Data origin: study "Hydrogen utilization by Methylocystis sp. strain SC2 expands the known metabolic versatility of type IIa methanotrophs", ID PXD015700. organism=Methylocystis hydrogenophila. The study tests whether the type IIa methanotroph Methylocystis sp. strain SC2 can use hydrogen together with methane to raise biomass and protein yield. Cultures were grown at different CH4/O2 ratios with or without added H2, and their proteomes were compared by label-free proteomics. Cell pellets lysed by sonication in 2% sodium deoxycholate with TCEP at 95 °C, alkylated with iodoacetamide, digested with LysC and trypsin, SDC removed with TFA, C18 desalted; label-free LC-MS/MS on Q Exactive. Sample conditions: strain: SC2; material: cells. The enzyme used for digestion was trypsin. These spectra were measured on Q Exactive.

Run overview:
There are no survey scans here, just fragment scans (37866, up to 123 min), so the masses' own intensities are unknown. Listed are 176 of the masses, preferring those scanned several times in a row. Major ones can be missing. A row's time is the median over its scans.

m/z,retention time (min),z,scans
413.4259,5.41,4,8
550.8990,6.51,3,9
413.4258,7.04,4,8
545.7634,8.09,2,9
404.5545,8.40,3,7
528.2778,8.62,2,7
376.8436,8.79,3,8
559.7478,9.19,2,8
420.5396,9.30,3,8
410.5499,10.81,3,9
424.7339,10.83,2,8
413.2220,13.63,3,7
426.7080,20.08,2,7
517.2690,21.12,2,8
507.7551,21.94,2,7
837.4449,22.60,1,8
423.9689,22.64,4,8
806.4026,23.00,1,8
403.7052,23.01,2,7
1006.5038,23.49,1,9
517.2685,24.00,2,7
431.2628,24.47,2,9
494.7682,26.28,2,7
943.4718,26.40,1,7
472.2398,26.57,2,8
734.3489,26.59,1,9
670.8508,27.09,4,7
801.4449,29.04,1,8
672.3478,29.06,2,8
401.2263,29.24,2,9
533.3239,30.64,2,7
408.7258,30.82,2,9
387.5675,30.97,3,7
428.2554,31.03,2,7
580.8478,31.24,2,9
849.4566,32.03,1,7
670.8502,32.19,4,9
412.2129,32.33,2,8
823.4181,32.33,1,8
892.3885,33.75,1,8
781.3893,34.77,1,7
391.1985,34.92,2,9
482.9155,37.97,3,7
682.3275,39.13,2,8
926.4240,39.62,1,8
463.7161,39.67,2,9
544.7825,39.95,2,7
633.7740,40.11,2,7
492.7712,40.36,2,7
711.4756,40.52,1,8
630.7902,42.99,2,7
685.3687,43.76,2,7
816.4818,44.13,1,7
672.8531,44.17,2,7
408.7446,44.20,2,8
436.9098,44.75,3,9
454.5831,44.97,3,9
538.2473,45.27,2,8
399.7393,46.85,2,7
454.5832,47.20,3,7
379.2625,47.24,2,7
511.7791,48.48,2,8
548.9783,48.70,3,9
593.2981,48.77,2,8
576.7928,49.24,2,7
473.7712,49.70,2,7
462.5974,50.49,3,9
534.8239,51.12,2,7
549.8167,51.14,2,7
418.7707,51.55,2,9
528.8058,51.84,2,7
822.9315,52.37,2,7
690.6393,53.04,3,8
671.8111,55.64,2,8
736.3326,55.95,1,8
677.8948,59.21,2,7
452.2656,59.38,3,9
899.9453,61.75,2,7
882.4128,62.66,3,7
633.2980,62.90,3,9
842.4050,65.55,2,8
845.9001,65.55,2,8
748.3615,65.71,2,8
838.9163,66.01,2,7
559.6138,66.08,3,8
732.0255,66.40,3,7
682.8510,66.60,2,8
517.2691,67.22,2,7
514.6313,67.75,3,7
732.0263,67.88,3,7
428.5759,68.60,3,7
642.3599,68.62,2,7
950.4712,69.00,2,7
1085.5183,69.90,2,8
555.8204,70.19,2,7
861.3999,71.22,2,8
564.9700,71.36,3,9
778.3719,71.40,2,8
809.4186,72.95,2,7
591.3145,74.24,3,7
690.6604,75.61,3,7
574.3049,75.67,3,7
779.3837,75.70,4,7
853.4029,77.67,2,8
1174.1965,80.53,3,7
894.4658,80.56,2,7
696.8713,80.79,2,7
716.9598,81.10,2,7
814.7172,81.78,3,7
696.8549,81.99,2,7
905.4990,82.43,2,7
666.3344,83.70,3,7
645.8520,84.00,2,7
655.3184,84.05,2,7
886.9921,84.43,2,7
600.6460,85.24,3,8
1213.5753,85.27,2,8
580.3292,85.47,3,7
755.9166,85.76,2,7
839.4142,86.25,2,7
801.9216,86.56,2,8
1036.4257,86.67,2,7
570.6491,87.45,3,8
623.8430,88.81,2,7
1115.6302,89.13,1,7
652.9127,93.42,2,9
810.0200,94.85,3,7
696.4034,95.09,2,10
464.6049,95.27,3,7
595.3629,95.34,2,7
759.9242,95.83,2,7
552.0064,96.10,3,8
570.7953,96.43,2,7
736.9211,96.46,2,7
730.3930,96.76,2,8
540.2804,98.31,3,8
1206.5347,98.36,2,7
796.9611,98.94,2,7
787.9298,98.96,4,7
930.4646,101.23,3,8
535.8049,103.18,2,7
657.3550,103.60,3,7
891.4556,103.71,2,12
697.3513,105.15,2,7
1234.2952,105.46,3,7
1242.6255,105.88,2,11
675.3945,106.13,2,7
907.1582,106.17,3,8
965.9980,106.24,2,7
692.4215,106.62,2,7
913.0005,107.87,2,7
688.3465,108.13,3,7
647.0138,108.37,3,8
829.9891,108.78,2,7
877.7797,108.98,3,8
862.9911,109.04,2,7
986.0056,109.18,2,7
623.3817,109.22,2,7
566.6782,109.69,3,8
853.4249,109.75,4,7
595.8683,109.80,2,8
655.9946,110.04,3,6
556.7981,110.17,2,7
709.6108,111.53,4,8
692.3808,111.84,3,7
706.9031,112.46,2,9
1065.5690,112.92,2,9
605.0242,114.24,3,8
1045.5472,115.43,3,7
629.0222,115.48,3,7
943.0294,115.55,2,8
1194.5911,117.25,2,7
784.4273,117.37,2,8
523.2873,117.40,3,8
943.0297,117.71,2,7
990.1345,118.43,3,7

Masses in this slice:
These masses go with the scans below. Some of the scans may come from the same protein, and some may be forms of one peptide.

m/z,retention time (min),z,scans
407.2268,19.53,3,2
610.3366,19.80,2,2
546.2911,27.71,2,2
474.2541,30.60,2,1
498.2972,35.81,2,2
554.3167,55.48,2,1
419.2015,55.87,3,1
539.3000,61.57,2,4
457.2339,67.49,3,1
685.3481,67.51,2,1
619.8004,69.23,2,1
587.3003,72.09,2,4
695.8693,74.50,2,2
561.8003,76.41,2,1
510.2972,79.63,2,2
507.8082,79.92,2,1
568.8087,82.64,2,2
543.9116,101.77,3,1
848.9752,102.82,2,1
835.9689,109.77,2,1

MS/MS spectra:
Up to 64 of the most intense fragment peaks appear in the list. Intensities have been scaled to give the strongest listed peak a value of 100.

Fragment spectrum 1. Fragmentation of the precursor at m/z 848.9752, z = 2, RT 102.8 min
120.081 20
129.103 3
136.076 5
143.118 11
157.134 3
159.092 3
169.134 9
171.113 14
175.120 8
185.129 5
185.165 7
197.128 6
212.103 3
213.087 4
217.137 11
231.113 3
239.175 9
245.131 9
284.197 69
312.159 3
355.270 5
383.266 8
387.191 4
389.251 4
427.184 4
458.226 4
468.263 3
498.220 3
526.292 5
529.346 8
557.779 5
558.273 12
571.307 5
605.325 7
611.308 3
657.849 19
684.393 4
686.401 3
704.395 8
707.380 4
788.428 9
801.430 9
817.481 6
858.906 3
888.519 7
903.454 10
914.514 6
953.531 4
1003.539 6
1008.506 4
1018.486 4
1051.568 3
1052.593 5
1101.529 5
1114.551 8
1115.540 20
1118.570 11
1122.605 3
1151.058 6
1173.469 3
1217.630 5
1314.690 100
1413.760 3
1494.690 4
Best candidate: GLLVPVDDALVTDTLR, probability 0.99
Identified fragments:
175.120 → y1
389.251 → y3
605.325 → y5
704.395 → y6
817.481 → y7
888.519 → y8
1003.539 → y9
1118.570 → y10
1217.630 → y11
1314.690 → y12
657.849 → y12 2+
1413.760 → y13
707.380 → y13 2+
171.113 → b2
284.197 → b3
383.266 → b4
143.118 → a2
355.270 → a4
157.134 → internal AL-CO
169.134 → internal VP-CO
185.129 → internal AL
197.128 → internal VP
427.184 → internal PVDD
498.220 → internal PVDDA
611.308 → internal PVDDAL

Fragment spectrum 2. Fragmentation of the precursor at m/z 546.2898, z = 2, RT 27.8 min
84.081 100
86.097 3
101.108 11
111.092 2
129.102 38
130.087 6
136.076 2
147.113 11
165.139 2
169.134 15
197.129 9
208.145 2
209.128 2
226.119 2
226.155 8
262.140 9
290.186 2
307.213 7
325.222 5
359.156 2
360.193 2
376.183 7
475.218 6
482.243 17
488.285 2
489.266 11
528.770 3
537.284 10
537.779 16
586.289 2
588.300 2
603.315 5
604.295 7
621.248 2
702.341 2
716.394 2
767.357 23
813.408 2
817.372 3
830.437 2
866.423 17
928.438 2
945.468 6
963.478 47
Best candidate: KPVYDLNDK, probability 0.99
Identified fragments:
147.113 → y1
262.140 → y2
376.183 → y3
489.266 → y4
604.295 → y5
767.357 → y6
866.423 → y7
963.478 → y8
482.243 → y8 2+
226.155 → b2
325.222 → b3
488.285 → b4
603.315 → b5
716.394 → b6
830.437 → b7
945.468 → b8
129.102 → y1-H2O
130.087 → y1-NH3
359.156 → y3-NH3
208.145 → b2-H2O
209.128 → b2-NH3
307.213 → b3-H2O
586.289 → b5-NH3
813.408 → b7-NH3
928.438 → b8-NH3
101.108 → a1
537.284 → precursor-H2O 2+
537.779 → precursor-NH3 2+
169.134 → internal PV-CO
197.129 → internal PV
360.193 → internal PVY
475.218 → internal PVYD
588.300 → internal PVYDL
702.341 → internal PVYDLN
84.081 → Imm-K-NH3
86.097 → Imm-L/I
136.076 → Imm-Y

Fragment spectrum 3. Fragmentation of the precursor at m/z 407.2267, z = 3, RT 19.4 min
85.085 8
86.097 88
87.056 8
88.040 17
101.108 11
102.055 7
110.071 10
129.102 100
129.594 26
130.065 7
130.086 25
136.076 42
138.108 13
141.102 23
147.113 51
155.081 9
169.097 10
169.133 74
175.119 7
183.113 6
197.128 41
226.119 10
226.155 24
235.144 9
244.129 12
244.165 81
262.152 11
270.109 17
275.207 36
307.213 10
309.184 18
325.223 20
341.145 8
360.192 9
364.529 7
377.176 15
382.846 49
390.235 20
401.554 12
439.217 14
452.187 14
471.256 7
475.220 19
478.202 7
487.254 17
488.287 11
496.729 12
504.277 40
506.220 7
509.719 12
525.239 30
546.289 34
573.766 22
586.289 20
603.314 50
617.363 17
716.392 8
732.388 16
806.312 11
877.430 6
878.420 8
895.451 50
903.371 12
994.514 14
Against scan 2, this peptide measures about 128.09 Da heavier. Recurring here: scan 2's b2, b3, b4, b5, b6 and y1. Shifted by that mass: scan 2's y2 to 390.235 (y3 here), y3 to 504.277 (y4 here), y4 to 617.363 (y5 here), y5 to 732.388 (y6 here), y6 to 895.451 (y7 here).
Best candidate: KPVYDLNDKK, probability 0.99
Identified fragments:
147.113 → y1
275.207 → y2
138.108 → y2 2+
390.235 → y3
504.277 → y4
617.363 → y5
309.184 → y5 2+
732.388 → y6
895.451 → y7
994.514 → y8
546.289 → y9 2+
364.529 → y9 3+
226.155 → b2
325.223 → b3
488.287 → b4
603.314 → b5
716.392 → b6
129.102 → y1-H2O
130.086 → y1-NH3
129.594 → y2-NH3 2+
487.254 → y4-NH3
244.129 → y4-NH3 2+
878.420 → y7-NH3
307.213 → b3-H2O
471.256 → b4-NH3
586.289 → b5-NH3
101.108 → a1
401.554 → precursor-NH3 3+
169.133 → internal PV-CO
197.128 → internal PV
360.192 → internal PVY
475.220 → internal PVYD
86.097 → Imm-L/I
87.056 → Imm-N
88.040 → Imm-D
136.076 → Imm-Y

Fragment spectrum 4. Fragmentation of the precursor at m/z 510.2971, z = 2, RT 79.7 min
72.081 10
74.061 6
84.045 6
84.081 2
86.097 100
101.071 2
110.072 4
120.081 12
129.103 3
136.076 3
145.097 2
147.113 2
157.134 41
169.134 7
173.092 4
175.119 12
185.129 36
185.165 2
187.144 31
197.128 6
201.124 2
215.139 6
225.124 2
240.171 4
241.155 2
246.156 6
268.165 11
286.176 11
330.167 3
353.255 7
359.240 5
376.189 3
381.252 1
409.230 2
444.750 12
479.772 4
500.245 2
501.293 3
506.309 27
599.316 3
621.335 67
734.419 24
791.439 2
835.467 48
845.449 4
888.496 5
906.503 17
Best candidate: LATIDFLAR, probability 0.99
Identified fragments:
175.119 → y1
246.156 → y2
359.240 → y3
506.309 → y4
621.335 → y5
734.419 → y6
835.467 → y7
906.503 → y8
185.129 → b2
286.176 → b3
409.230 → y7-H2O 2+
888.496 → y8-H2O
444.750 → y8-H2O 2+
268.165 → b3-H2O
381.252 → b4-H2O
157.134 → a2
501.293 → precursor-H2O 2+
145.097 → internal AT-CO
173.092 → internal AT
187.144 → internal TI-CO
197.128 → internal TI-H2O
215.139 → internal TI
330.167 → internal TID
376.189 → internal IDF
74.061 → Imm-T
86.097 → Imm-L/I
120.081 → Imm-F

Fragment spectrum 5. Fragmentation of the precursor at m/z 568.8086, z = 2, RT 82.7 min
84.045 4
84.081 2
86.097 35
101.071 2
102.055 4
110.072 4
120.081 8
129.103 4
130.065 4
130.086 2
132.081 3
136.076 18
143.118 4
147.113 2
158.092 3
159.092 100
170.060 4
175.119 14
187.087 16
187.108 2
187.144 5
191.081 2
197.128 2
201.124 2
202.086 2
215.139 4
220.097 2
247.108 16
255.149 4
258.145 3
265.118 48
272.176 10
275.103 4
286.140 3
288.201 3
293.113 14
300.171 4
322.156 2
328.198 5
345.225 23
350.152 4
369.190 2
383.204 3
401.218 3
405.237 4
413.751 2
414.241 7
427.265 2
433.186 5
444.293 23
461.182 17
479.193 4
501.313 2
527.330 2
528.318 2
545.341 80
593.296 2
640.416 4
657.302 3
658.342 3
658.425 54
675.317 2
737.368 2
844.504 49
Best candidate: none found

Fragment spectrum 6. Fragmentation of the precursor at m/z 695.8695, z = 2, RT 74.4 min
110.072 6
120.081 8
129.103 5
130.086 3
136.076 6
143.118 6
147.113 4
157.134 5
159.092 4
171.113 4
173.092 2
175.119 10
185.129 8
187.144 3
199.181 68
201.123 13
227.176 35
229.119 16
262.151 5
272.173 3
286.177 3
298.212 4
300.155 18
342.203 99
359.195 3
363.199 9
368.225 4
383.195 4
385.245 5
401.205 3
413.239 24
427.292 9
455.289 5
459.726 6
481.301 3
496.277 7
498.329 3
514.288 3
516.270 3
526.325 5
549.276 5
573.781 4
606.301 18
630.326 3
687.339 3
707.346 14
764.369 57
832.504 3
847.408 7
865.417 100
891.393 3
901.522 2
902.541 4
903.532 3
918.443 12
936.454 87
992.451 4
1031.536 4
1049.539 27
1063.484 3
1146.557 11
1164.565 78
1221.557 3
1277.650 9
Best candidate: ILDLATGTGWTSR, probability 0.99
Identified fragments:
175.119 → y1
262.151 → y2
363.199 → y3
549.276 → y4
606.301 → y5
707.346 → y6
764.369 → y7
865.417 → y8
936.454 → y9
1049.539 → y10
1164.565 → y11
1277.650 → y12
227.176 → b2
342.203 → b3
455.289 → b4
526.325 → b5
847.408 → y8-H2O
918.443 → y9-H2O
459.726 → y9-H2O 2+
1031.536 → y10-H2O
516.270 → y10-H2O 2+
1146.557 → y11-H2O
573.781 → y11-H2O 2+
630.326 → y12-H2O 2+
199.181 → a2
427.292 → a4
498.329 → a5
157.134 → internal LA-CO
173.092 → internal AT
185.129 → internal LA
201.123 → internal LD-CO
229.119 → internal LD
286.177 → internal LAT
300.155 → internal DLA
401.205 → internal DLAT
413.239 → internal LDLA
159.092 → Imm-W

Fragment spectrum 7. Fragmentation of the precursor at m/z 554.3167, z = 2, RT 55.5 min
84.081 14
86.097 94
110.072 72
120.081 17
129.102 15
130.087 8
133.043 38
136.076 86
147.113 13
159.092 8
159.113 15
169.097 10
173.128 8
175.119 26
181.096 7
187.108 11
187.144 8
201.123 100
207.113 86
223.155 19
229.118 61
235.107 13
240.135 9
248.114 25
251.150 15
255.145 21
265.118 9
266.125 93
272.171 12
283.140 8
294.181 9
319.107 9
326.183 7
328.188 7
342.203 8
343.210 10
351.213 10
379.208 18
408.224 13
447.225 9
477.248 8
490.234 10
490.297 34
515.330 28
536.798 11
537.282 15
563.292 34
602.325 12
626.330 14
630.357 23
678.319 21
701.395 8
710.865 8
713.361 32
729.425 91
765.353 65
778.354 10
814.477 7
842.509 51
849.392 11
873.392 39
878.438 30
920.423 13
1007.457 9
Best candidate: GAHIVDLLNR, probability 0.99
Identified fragments:
175.119 → y1
515.330 → y4
630.357 → y5
729.425 → y6
842.509 → y7
266.125 → b3
379.208 → b4
248.114 → b3-H2O
351.213 → a4
328.188 → internal IVD
342.203 → internal DLL
86.097 → Imm-L/I
110.072 → Imm-H

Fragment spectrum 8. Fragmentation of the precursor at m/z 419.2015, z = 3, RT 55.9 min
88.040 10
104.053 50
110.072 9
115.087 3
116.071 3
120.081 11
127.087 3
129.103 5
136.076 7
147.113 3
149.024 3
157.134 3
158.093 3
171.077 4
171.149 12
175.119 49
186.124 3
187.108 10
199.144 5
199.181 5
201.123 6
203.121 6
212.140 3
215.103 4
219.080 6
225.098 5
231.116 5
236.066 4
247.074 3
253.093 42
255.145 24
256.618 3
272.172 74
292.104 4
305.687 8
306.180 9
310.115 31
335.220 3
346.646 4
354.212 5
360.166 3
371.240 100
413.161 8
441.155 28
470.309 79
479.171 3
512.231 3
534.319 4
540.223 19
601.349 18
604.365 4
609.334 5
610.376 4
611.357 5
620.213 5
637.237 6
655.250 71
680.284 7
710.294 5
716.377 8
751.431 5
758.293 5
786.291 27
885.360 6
Best candidate: DHGMVDMVVPR, probability 0.99
Identified fragments:
175.119 → y1
272.172 → y2
371.240 → y3
186.124 → y3 2+
470.309 → y4
601.349 → y5
716.377 → y6
253.093 → b2
310.115 → b3
441.155 → b4
540.223 → b5
655.250 → b6
786.291 → b7
885.360 → b8
158.093 → y1-NH3
255.145 → y2-NH3
354.212 → y3-NH3
292.104 → b3-H2O
637.237 → b6-H2O
88.040 → a1
225.098 → a2
413.161 → a4
512.231 → a5
758.293 → a7
171.149 → internal VV-CO
187.108 → internal VD-CO
199.144 → internal VV
203.121 → internal MV-CO
215.103 → internal VD
219.080 → internal DM-CO
231.116 → internal MV
247.074 → internal DM
104.053 → Imm-M
110.072 → Imm-H

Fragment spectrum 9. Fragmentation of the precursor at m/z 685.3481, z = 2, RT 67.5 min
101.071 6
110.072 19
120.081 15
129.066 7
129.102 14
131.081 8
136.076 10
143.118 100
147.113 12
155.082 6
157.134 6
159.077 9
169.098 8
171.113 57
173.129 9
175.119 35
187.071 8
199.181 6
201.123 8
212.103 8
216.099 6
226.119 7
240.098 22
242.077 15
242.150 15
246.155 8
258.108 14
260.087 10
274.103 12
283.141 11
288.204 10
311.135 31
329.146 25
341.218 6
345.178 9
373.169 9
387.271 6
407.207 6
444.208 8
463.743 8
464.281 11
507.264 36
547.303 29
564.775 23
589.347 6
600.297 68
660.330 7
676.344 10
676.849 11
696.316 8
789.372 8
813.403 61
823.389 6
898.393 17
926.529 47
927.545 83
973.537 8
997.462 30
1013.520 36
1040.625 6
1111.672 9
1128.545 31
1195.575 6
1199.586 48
Best candidate: GIADSIEHC[Carbamidomethyl]VLR, probability 0.90; else GIADSIHEC[Carbamidomethyl]VLR, probability 0.05
Identified fragments under the best match:
175.119 → y1
288.204 → y2
387.271 → y3
547.303 → y4
813.403 → y6
407.207 → y6 2+
463.743 → y7 2+
1013.520 → y8
507.264 → y8 2+
1128.545 → y9
564.775 → y9 2+
1199.586 → y10
600.297 → y10 2+
171.113 → b2
242.150 → b3
444.208 → b5
823.389 → b8
1195.575 → b11
143.118 → a2
676.344 → precursor-H2O 2+
159.077 → internal AD-CO
173.129 → internal SI-CO
187.071 → internal AD
201.123 → internal SI
274.103 → internal ADS
110.072 → Imm-H
676.849 → precursor-H2O 2+ isotope

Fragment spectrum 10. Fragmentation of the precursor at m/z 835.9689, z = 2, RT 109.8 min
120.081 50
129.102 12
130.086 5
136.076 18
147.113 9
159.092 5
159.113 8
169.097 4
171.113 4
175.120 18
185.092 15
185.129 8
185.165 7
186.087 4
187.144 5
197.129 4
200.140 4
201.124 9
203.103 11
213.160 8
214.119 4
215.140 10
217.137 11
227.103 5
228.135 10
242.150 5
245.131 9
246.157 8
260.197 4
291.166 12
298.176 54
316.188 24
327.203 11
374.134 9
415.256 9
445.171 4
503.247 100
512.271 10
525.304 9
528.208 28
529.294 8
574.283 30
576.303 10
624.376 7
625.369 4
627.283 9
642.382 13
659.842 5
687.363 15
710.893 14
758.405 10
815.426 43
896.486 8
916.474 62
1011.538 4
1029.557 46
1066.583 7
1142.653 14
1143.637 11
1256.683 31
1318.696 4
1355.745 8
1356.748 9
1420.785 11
Best candidate: TTLVNLLTGALAPDSGK, probability 0.99
Identified fragments:
147.113 → y1
291.166 → y3
503.247 → y5
574.283 → y6
687.363 → y7
758.405 → y8
815.426 → y9
916.474 → y10
1029.557 → y11
1256.683 → y13
1355.745 → y14
203.103 → b2
316.188 → b3
415.256 → b4
529.294 → b5
642.382 → b6
129.102 → y1-H2O
130.086 → y1-NH3
1011.538 → y11-H2O
185.092 → b2-H2O
298.176 → b3-H2O
512.271 → b5-NH3
624.376 → b6-H2O
169.097 → internal AP
185.129 → internal AL
185.165 → internal LV-CO
187.144 → internal TL-CO
197.129 → internal TL-H2O
200.140 → internal NL-CO
213.160 → internal LV
214.119 → internal VN
215.140 → internal TL
228.135 → internal NL
242.150 → internal GAL
327.203 → internal LVN
1356.748 → y14 isotope

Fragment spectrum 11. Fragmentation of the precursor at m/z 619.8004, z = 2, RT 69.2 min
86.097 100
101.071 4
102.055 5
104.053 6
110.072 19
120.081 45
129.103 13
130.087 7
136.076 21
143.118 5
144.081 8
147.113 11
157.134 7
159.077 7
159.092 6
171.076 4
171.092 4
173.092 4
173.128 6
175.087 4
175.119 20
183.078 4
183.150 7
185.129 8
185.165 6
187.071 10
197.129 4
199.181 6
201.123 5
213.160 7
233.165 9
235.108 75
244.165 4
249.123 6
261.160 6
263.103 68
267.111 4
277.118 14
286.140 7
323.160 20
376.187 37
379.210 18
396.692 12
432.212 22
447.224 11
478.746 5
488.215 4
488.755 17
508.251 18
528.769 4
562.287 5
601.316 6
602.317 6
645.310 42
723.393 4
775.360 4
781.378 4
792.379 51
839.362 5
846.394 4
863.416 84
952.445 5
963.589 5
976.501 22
Best candidate: DFIAFHEGFR, probability 0.99
Identified fragments:
175.119 → y1
379.210 → y3
508.251 → y4
645.310 → y5
323.160 → y5 2+
792.379 → y6
396.692 → y6 2+
863.416 → y7
432.212 → y7 2+
976.501 → y8
488.755 → y8 2+
562.287 → y9 2+
263.103 → b2
376.187 → b3
447.224 → b4
775.360 → y6-NH3
846.394 → y7-NH3
235.108 → a2
157.134 → internal IA-CO
159.077 → internal EG-CO
185.129 → internal IA
187.071 → internal EG
233.165 → internal FI-CO
261.160 → internal FI
267.111 → internal HE
86.097 → Imm-L/I
102.055 → Imm-E
110.072 → Imm-H
120.081 → Imm-F

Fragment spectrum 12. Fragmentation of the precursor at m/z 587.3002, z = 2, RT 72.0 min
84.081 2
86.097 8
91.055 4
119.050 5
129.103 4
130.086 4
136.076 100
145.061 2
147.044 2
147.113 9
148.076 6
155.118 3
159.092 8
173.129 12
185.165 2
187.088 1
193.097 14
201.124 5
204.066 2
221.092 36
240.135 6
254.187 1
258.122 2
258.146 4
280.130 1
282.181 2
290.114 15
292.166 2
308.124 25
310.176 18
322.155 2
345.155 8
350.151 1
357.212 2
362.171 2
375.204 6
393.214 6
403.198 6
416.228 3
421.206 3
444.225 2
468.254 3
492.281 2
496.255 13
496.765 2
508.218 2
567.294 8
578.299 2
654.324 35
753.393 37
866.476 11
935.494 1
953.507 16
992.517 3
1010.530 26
Best candidate: YGSLVSAWYK, probability 0.99
Identified fragments:
147.113 → y1
310.176 → y2
496.255 → y3
567.294 → y4
654.324 → y5
753.393 → y6
866.476 → y7
953.507 → y8
1010.530 → y9
221.092 → b2
308.124 → b3
421.206 → b4
129.103 → y1-H2O
130.086 → y1-NH3
292.166 → y2-H2O
935.494 → y8-H2O
468.254 → y8-H2O 2+
992.517 → y9-H2O
496.765 → y9-H2O 2+
290.114 → b3-H2O
403.198 → b4-H2O
193.097 → a2
280.130 → a3
393.214 → a4
578.299 → precursor-H2O 2+
145.061 → internal GS
173.129 → internal SL-CO
201.124 → internal SL
240.135 → internal GSL-H2O
258.122 → internal AW
258.146 → internal GSL
322.155 → internal WY-CO
345.155 → internal SAW
350.151 → internal WY
357.212 → internal GSLV
444.225 → internal VSAW
508.218 → internal SAWY
84.081 → Imm-K-NH3
86.097 → Imm-L/I
136.076 → Imm-Y
159.092 → Imm-W

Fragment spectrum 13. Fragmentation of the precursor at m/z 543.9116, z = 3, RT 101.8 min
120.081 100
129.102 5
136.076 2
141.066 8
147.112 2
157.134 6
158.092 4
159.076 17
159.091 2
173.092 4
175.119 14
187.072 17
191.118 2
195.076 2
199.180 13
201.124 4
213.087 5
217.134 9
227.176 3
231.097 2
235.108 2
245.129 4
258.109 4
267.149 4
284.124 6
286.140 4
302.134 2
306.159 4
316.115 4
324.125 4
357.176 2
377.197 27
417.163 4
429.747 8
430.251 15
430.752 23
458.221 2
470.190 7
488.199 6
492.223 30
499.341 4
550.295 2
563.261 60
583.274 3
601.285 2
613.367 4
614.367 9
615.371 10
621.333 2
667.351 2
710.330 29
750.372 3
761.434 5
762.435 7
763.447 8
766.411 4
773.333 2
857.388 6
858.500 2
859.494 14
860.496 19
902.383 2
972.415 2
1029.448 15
Best candidate: GEETAIGDFFADAMR, probability 0.99
Identified fragments:
175.119 → y1
306.159 → y2
377.197 → y3
492.223 → y4
563.261 → y5
710.330 → y6
1029.448 → y9
187.072 → b2
316.115 → b3
417.163 → b4
488.199 → b5
601.285 → b6
773.333 → b8
158.092 → y1-NH3
470.190 → b5-H2O
583.274 → b6-H2O
902.383 → b9-H2O
159.076 → a2
173.092 → internal TA
213.087 → internal ET-H2O
231.097 → internal ET
258.109 → internal ADA
284.124 → internal ETA-H2O
286.140 → internal IGD
302.134 → internal ETA
357.176 → internal AIGD
120.081 → Imm-F

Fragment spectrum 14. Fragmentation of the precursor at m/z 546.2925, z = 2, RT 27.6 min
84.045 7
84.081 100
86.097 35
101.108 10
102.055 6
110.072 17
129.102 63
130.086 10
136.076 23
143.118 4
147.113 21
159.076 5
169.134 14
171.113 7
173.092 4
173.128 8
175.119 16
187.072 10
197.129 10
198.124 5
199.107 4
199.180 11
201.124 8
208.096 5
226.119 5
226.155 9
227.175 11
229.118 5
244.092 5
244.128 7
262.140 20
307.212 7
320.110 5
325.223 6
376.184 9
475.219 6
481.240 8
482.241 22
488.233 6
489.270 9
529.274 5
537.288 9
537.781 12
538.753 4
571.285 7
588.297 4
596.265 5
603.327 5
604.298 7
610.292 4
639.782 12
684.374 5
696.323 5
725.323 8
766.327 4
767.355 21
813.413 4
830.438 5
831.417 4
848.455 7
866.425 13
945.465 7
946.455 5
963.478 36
Same precursor as scan 2 and at about the same time. Shared peaks include that scan's y2, y3, y4, y5, y6, y7, y8 and y8 2+.
Best candidate: KPVYDLNDK, probability 0.90
Identified fragments:
147.113 → y1
262.140 → y2
376.184 → y3
489.270 → y4
604.298 → y5
767.355 → y6
866.425 → y7
963.478 → y8
482.241 → y8 2+
226.155 → b2
325.223 → b3
830.438 → b7
945.465 → b8
129.102 → y1-H2O
130.086 → y1-NH3
244.128 → y2-H2O
946.455 → y8-NH3
307.212 → b3-H2O
813.413 → b7-NH3
101.108 → a1
537.288 → precursor-H2O 2+
537.781 → precursor-NH3 2+
169.134 → internal PV-CO
197.129 → internal PV
201.124 → internal DL-CO
229.118 → internal DL
475.219 → internal PVYD
84.081 → Imm-K-NH3
86.097 → Imm-L/I
136.076 → Imm-Y

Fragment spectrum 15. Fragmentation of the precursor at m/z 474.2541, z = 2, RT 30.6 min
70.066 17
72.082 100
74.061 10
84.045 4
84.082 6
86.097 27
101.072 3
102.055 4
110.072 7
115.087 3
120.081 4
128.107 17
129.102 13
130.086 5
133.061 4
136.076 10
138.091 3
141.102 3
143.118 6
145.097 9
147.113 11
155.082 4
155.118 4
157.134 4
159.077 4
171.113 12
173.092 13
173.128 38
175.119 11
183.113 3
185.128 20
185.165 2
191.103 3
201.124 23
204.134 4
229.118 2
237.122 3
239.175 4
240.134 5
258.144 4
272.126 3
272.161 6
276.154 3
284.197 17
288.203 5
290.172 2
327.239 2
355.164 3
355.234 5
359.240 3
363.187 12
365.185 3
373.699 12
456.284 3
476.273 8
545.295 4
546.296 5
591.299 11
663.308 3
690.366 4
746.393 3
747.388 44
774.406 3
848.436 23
Best candidate: VTGVDISEK, probability 0.99
Identified fragments:
147.113 → y1
276.154 → y2
363.187 → y3
476.273 → y4
591.299 → y5
690.366 → y6
747.388 → y7
848.436 → y8
201.124 → b2
258.144 → b3
129.102 → y1-H2O
130.086 → y1-NH3
183.113 → b2-H2O
240.134 → b3-H2O
173.128 → a2
159.077 → internal TG
229.118 → internal DI
272.126 → internal GVD
72.082 → Imm-V
74.061 → Imm-T
84.045 → Imm-E-H2O
84.082 → Imm-K-NH3
86.097 → Imm-L/I
102.055 → Imm-E

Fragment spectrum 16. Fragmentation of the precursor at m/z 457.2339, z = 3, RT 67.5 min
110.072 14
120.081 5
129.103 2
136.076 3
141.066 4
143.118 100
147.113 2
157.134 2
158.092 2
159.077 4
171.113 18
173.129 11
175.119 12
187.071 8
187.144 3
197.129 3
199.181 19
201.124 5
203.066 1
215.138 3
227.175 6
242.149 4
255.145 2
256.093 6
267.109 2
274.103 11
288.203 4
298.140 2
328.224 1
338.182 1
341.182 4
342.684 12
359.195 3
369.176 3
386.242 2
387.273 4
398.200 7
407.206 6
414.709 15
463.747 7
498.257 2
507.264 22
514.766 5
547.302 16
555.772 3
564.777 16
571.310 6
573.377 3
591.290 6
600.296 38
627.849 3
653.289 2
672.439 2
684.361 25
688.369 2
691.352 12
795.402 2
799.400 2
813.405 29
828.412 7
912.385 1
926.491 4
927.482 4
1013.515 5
Same neutral mass as scan 9, at another charge and at about the same time. Recurring here: that scan's y4, y6, y6 2+, y7 2+, y8, y8 2+, y9 2+ and y10 2+.
Best candidate: GIADSIEHC[Carbamidomethyl]VLR, probability 0.99
Identified fragments:
175.119 → y1
288.203 → y2
387.273 → y3
547.302 → y4
684.361 → y5
342.684 → y5 2+
813.405 → y6
407.206 → y6 2+
926.491 → y7
463.747 → y7 2+
1013.515 → y8
507.264 → y8 2+
564.777 → y9 2+
600.296 → y10 2+
171.113 → b2
242.149 → b3
158.092 → y1-NH3
398.200 → y6-H2O 2+
498.257 → y8-H2O 2+
555.772 → y9-H2O 2+
591.290 → y10-H2O 2+
143.118 → a2
159.077 → internal AD-CO
173.129 → internal SI-CO
187.071 → internal AD
201.124 → internal SI
203.066 → internal DS
256.093 → internal ADS-H2O
267.109 → internal EH
274.103 → internal ADS
110.072 → Imm-H

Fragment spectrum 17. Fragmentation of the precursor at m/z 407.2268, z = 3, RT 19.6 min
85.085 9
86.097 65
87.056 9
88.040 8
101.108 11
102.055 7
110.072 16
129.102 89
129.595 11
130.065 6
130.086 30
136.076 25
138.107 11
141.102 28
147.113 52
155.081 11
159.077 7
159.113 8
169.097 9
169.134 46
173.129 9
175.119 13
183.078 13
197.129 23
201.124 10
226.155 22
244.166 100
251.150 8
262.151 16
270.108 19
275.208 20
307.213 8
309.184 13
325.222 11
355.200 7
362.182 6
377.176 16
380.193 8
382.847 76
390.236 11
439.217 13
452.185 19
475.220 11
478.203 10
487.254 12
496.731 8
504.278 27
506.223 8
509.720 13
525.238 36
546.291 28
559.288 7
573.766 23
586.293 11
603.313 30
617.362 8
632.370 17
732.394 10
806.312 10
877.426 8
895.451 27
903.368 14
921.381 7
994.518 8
The same precursor as scan 3 and at about the same time. Recurring here: that scan's y3, y4, y5, y5 2+, y6, y7, y8 and y9 2+.
Best candidate: KPVYDLNDKK, probability 0.99
Identified fragments:
147.113 → y1
275.208 → y2
138.107 → y2 2+
390.236 → y3
504.278 → y4
617.362 → y5
309.184 → y5 2+
732.394 → y6
895.451 → y7
994.518 → y8
546.291 → y9 2+
226.155 → b2
325.222 → b3
603.313 → b5
129.102 → y1-H2O
130.086 → y1-NH3
129.595 → y2-NH3 2+
487.254 → y4-NH3
307.213 → b3-H2O
586.293 → b5-NH3
101.108 → a1
475.220 → internal PVYD
506.223 → internal YDLN
86.097 → Imm-L/I
87.056 → Imm-N
88.040 → Imm-D
136.076 → Imm-Y

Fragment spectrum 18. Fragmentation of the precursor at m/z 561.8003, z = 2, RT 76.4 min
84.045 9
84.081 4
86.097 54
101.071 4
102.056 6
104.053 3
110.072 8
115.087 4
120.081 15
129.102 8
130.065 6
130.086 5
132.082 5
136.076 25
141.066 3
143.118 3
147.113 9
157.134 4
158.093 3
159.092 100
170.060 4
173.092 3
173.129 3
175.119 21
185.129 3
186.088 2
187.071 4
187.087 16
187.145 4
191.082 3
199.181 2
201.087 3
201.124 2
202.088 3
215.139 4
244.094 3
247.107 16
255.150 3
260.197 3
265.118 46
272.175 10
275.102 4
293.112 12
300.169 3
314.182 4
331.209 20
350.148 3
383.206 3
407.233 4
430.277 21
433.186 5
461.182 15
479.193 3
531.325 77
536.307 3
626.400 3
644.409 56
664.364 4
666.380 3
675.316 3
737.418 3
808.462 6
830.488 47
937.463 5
Best candidate: EYWLTVGVR, probability 0.99
Identified fragments:
175.119 → y1
331.209 → y3
430.277 → y4
531.325 → y5
644.409 → y6
830.488 → y7
293.112 → b2
479.193 → b3
158.093 → y1-NH3
314.182 → y3-NH3
626.400 → y6-H2O
407.233 → y7-NH3 2+
275.102 → b2-H2O
461.182 → b3-H2O
675.316 → b5-H2O
102.056 → a1
265.118 → a2
173.129 → internal TV-CO
187.145 → internal LT-CO
201.124 → internal TV
215.139 → internal LT
272.175 → internal WL-CO
300.169 → internal WL
350.148 → internal YW
84.045 → Imm-E-H2O
86.097 → Imm-L/I
136.076 → Imm-Y
159.092 → Imm-W

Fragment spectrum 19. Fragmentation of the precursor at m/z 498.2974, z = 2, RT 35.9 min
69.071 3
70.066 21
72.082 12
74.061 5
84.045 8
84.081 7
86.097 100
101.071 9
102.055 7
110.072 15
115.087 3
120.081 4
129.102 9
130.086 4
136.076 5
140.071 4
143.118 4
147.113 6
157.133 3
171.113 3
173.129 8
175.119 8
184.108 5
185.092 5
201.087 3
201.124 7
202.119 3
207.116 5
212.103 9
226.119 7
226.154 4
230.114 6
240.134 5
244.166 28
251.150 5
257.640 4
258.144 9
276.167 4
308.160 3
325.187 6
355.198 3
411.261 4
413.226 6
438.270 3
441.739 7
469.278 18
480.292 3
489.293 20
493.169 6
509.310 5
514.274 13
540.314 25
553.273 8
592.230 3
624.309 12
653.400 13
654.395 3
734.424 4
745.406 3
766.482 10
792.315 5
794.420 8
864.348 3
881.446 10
Best candidate: QTLIAPQPK, probability 0.99
Identified fragments:
147.113 → y1
244.166 → y2
469.278 → y4
540.314 → y5
653.400 → y6
766.482 → y7
230.114 → b2
129.102 → y1-H2O
130.086 → y1-NH3
226.154 → y2-H2O
355.198 → y3-NH3
212.103 → b2-H2O
325.187 → b3-H2O
438.270 → b4-H2O
509.310 → b5-H2O
734.424 → b7-H2O
101.071 → a1
202.119 → a2
489.293 → precursor-H2O 2+
226.119 → internal PQ
70.066 → Imm-P
74.061 → Imm-T
84.045 → Imm-Q-NH3
84.081 → Imm-K-NH3
86.097 → Imm-L/I

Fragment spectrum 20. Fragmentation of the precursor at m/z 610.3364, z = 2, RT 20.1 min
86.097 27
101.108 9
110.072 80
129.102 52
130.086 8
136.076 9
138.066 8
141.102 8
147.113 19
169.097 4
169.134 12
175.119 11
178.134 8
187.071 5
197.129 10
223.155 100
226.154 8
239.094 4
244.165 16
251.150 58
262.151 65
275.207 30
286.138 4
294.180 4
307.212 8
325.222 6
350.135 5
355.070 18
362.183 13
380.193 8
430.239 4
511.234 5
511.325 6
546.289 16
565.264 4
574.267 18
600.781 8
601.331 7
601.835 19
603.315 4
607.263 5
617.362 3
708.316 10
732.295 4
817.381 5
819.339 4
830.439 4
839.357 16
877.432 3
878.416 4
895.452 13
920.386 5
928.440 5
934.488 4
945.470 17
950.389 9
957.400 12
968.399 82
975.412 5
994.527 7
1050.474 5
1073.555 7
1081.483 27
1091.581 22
Same neutral mass as scan 3, in a different charge state. Recurring here: that scan's b3, b5, y1, y2, y5, y7, y8 and y9 2+.
Best candidate: KPVYDLNDKK, probability 0.99
Identified fragments:
147.113 → y1
275.207 → y2
617.362 → y5
895.452 → y7
994.527 → y8
1091.581 → y9
546.289 → y9 2+
226.154 → b2
325.222 → b3
603.315 → b5
830.439 → b7
945.470 → b8
1073.555 → b9
129.102 → y1-H2O
130.086 → y1-NH3
877.432 → y7-H2O
878.416 → y7-NH3
307.212 → b3-H2O
928.440 → b8-NH3
101.108 → a1
601.331 → precursor-H2O 2+
86.097 → Imm-L/I
136.076 → Imm-Y

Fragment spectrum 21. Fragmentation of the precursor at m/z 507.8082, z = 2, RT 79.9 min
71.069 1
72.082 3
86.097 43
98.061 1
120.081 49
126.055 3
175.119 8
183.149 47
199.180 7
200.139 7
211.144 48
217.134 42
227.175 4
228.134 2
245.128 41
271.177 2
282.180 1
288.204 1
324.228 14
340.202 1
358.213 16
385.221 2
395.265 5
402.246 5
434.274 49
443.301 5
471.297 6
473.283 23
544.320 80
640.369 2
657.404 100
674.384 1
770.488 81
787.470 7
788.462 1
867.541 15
Best candidate: FPLLAANLR, probability 0.99
Identified fragments:
175.119 → y1
288.204 → y2
402.246 → y3
473.283 → y4
544.320 → y5
657.404 → y6
770.488 → y7
867.541 → y8
434.274 → y8 2+
245.128 → b2
358.213 → b3
471.297 → b4
271.177 → y2-NH3
385.221 → y3-NH3
340.202 → b3-H2O
217.134 → a2
443.301 → a4
183.149 → internal PL-CO
199.180 → internal LL-CO
200.139 → internal NL-CO
211.144 → internal PL
227.175 → internal LL
228.134 → internal NL
324.228 → internal PLL
395.265 → internal PLLA
86.097 → Imm-L/I
120.081 → Imm-F

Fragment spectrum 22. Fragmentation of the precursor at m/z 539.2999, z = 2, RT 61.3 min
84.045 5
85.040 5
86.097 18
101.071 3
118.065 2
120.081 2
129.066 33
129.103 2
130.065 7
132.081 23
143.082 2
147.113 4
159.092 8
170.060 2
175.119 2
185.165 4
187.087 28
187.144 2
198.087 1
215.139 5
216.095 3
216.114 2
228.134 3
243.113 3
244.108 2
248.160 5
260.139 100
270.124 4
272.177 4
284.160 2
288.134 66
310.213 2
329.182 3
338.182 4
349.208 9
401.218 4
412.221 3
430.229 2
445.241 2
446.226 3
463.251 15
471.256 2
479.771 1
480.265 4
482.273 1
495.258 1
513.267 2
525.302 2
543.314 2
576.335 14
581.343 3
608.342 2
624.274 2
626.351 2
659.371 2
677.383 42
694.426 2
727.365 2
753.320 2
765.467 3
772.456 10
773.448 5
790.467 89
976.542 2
Best candidate: TWLTINTTK, probability 0.65; else TWLTLNTTK, probability 0.35
Identified fragments under the best match:
147.113 → y1
248.160 → y2
349.208 → y3
463.251 → y4
576.335 → y5
677.383 → y6
790.467 → y7
976.542 → y8
288.134 → b2
401.218 → b3
129.103 → y1-H2O
445.241 → y4-H2O
446.226 → y4-NH3
659.371 → y6-H2O
772.456 → y7-H2O
479.771 → y8-H2O 2+
480.265 → y8-NH3 2+
270.124 → b2-H2O
260.139 → a2
187.144 → internal LT-CO
215.139 → internal LT
228.134 → internal IN
329.182 → internal TIN
430.229 → internal TINT
86.097 → Imm-L/I
159.092 → Imm-W

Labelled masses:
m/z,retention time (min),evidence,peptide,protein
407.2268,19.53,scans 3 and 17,KPVYDLNDKK,PRC-barrel domain containing protein (A0A3G8M4W6)
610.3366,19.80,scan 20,KPVYDLNDKK,PRC-barrel domain containing protein (A0A3G8M4W6)
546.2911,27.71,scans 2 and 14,KPVYDLNDK,PRC-barrel domain containing protein (A0A3G8M4W6)
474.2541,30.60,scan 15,VTGVDISEK,Class I SAM-dependent methyltransferase (A0A3G8MAP6)
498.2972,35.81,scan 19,QTLIAPQPK,nuoB
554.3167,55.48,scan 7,GAHIVDLLNR,a variant or close relative of Bifunctional metallophosphatase/5'-nucleotidase (A0ABX6EHT4)
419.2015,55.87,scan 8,DHGMVDMVVPR,accD
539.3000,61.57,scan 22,TWLTINTTK (I or L uncertain),PRC-barrel domain containing protein (A0A3G8M4W6)
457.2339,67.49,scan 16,GIADSIEHC[Carbamidomethyl]VLR,Class I SAM-dependent methyltransferase (A0A3G8MAP6)
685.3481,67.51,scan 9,GIADSIEHC[Carbamidomethyl]VLR,Class I SAM-dependent methyltransferase (A0A3G8MAP6)
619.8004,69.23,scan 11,DFIAFHEGFR,Class I SAM-dependent methyltransferase (A0A3G8MAP6)
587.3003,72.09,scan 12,YGSLVSAWYK,PRC-barrel domain containing protein (A0A3G8M4W6)
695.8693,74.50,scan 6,ILDLATGTGWTSR,Class I SAM-dependent methyltransferase (A0A3G8MAP6)
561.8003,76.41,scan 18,EYWLTVGVR,Class I SAM-dependent methyltransferase (A0A3G8MAP6)
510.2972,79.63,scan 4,LATIDFLAR,Bifunctional metallophosphatase/5'-nucleotidase (A0ABX6EHT4)
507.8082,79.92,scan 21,FPLLAANLR,Bifunctional metallophosphatase/5'-nucleotidase (A0ABX6EHT4)
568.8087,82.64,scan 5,unknown,-
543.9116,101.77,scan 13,GEETAIGDFFADAMR,Bifunctional metallophosphatase/5'-nucleotidase (A0ABX6EHT4)
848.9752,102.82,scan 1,GLLVPVDDALVTDTLR,DUF4365 domain-containing protein (A0A3G8MCK5)
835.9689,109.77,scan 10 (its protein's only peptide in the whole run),TTLVNLLTGALAPDSGK,ATP-binding cassette domain-containing protein (A0ABX6EIP7) (rests on one peptide)

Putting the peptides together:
- Scans 2, 3, 12, 14, 17, 20 and 22: 4 peptides of PRC-barrel domain containing protein (EHO51_06325, A0A3G8M4W6, Methylocystis rosea). These scans cover residues 42-61 and 109-117 of its 138 residues.
- Scans 4, 7, 13 and 21: 4 peptides of Bifunctional metallophosphatase/5'-nucleotidase (F7D13_02635, A0ABX6EHT4, Methylocystis rosea) or of its close relatives.
- Scans 6, 9, 11, 15, 16 and 18: 5 peptides of Class I SAM-dependent methyltransferase (EHO51_17880, A0A3G8MAP6, Methylocystis rosea). These scans cover residues 29-40, 49-61, 70-78, 241-250 and 260-268 of its 269 residues.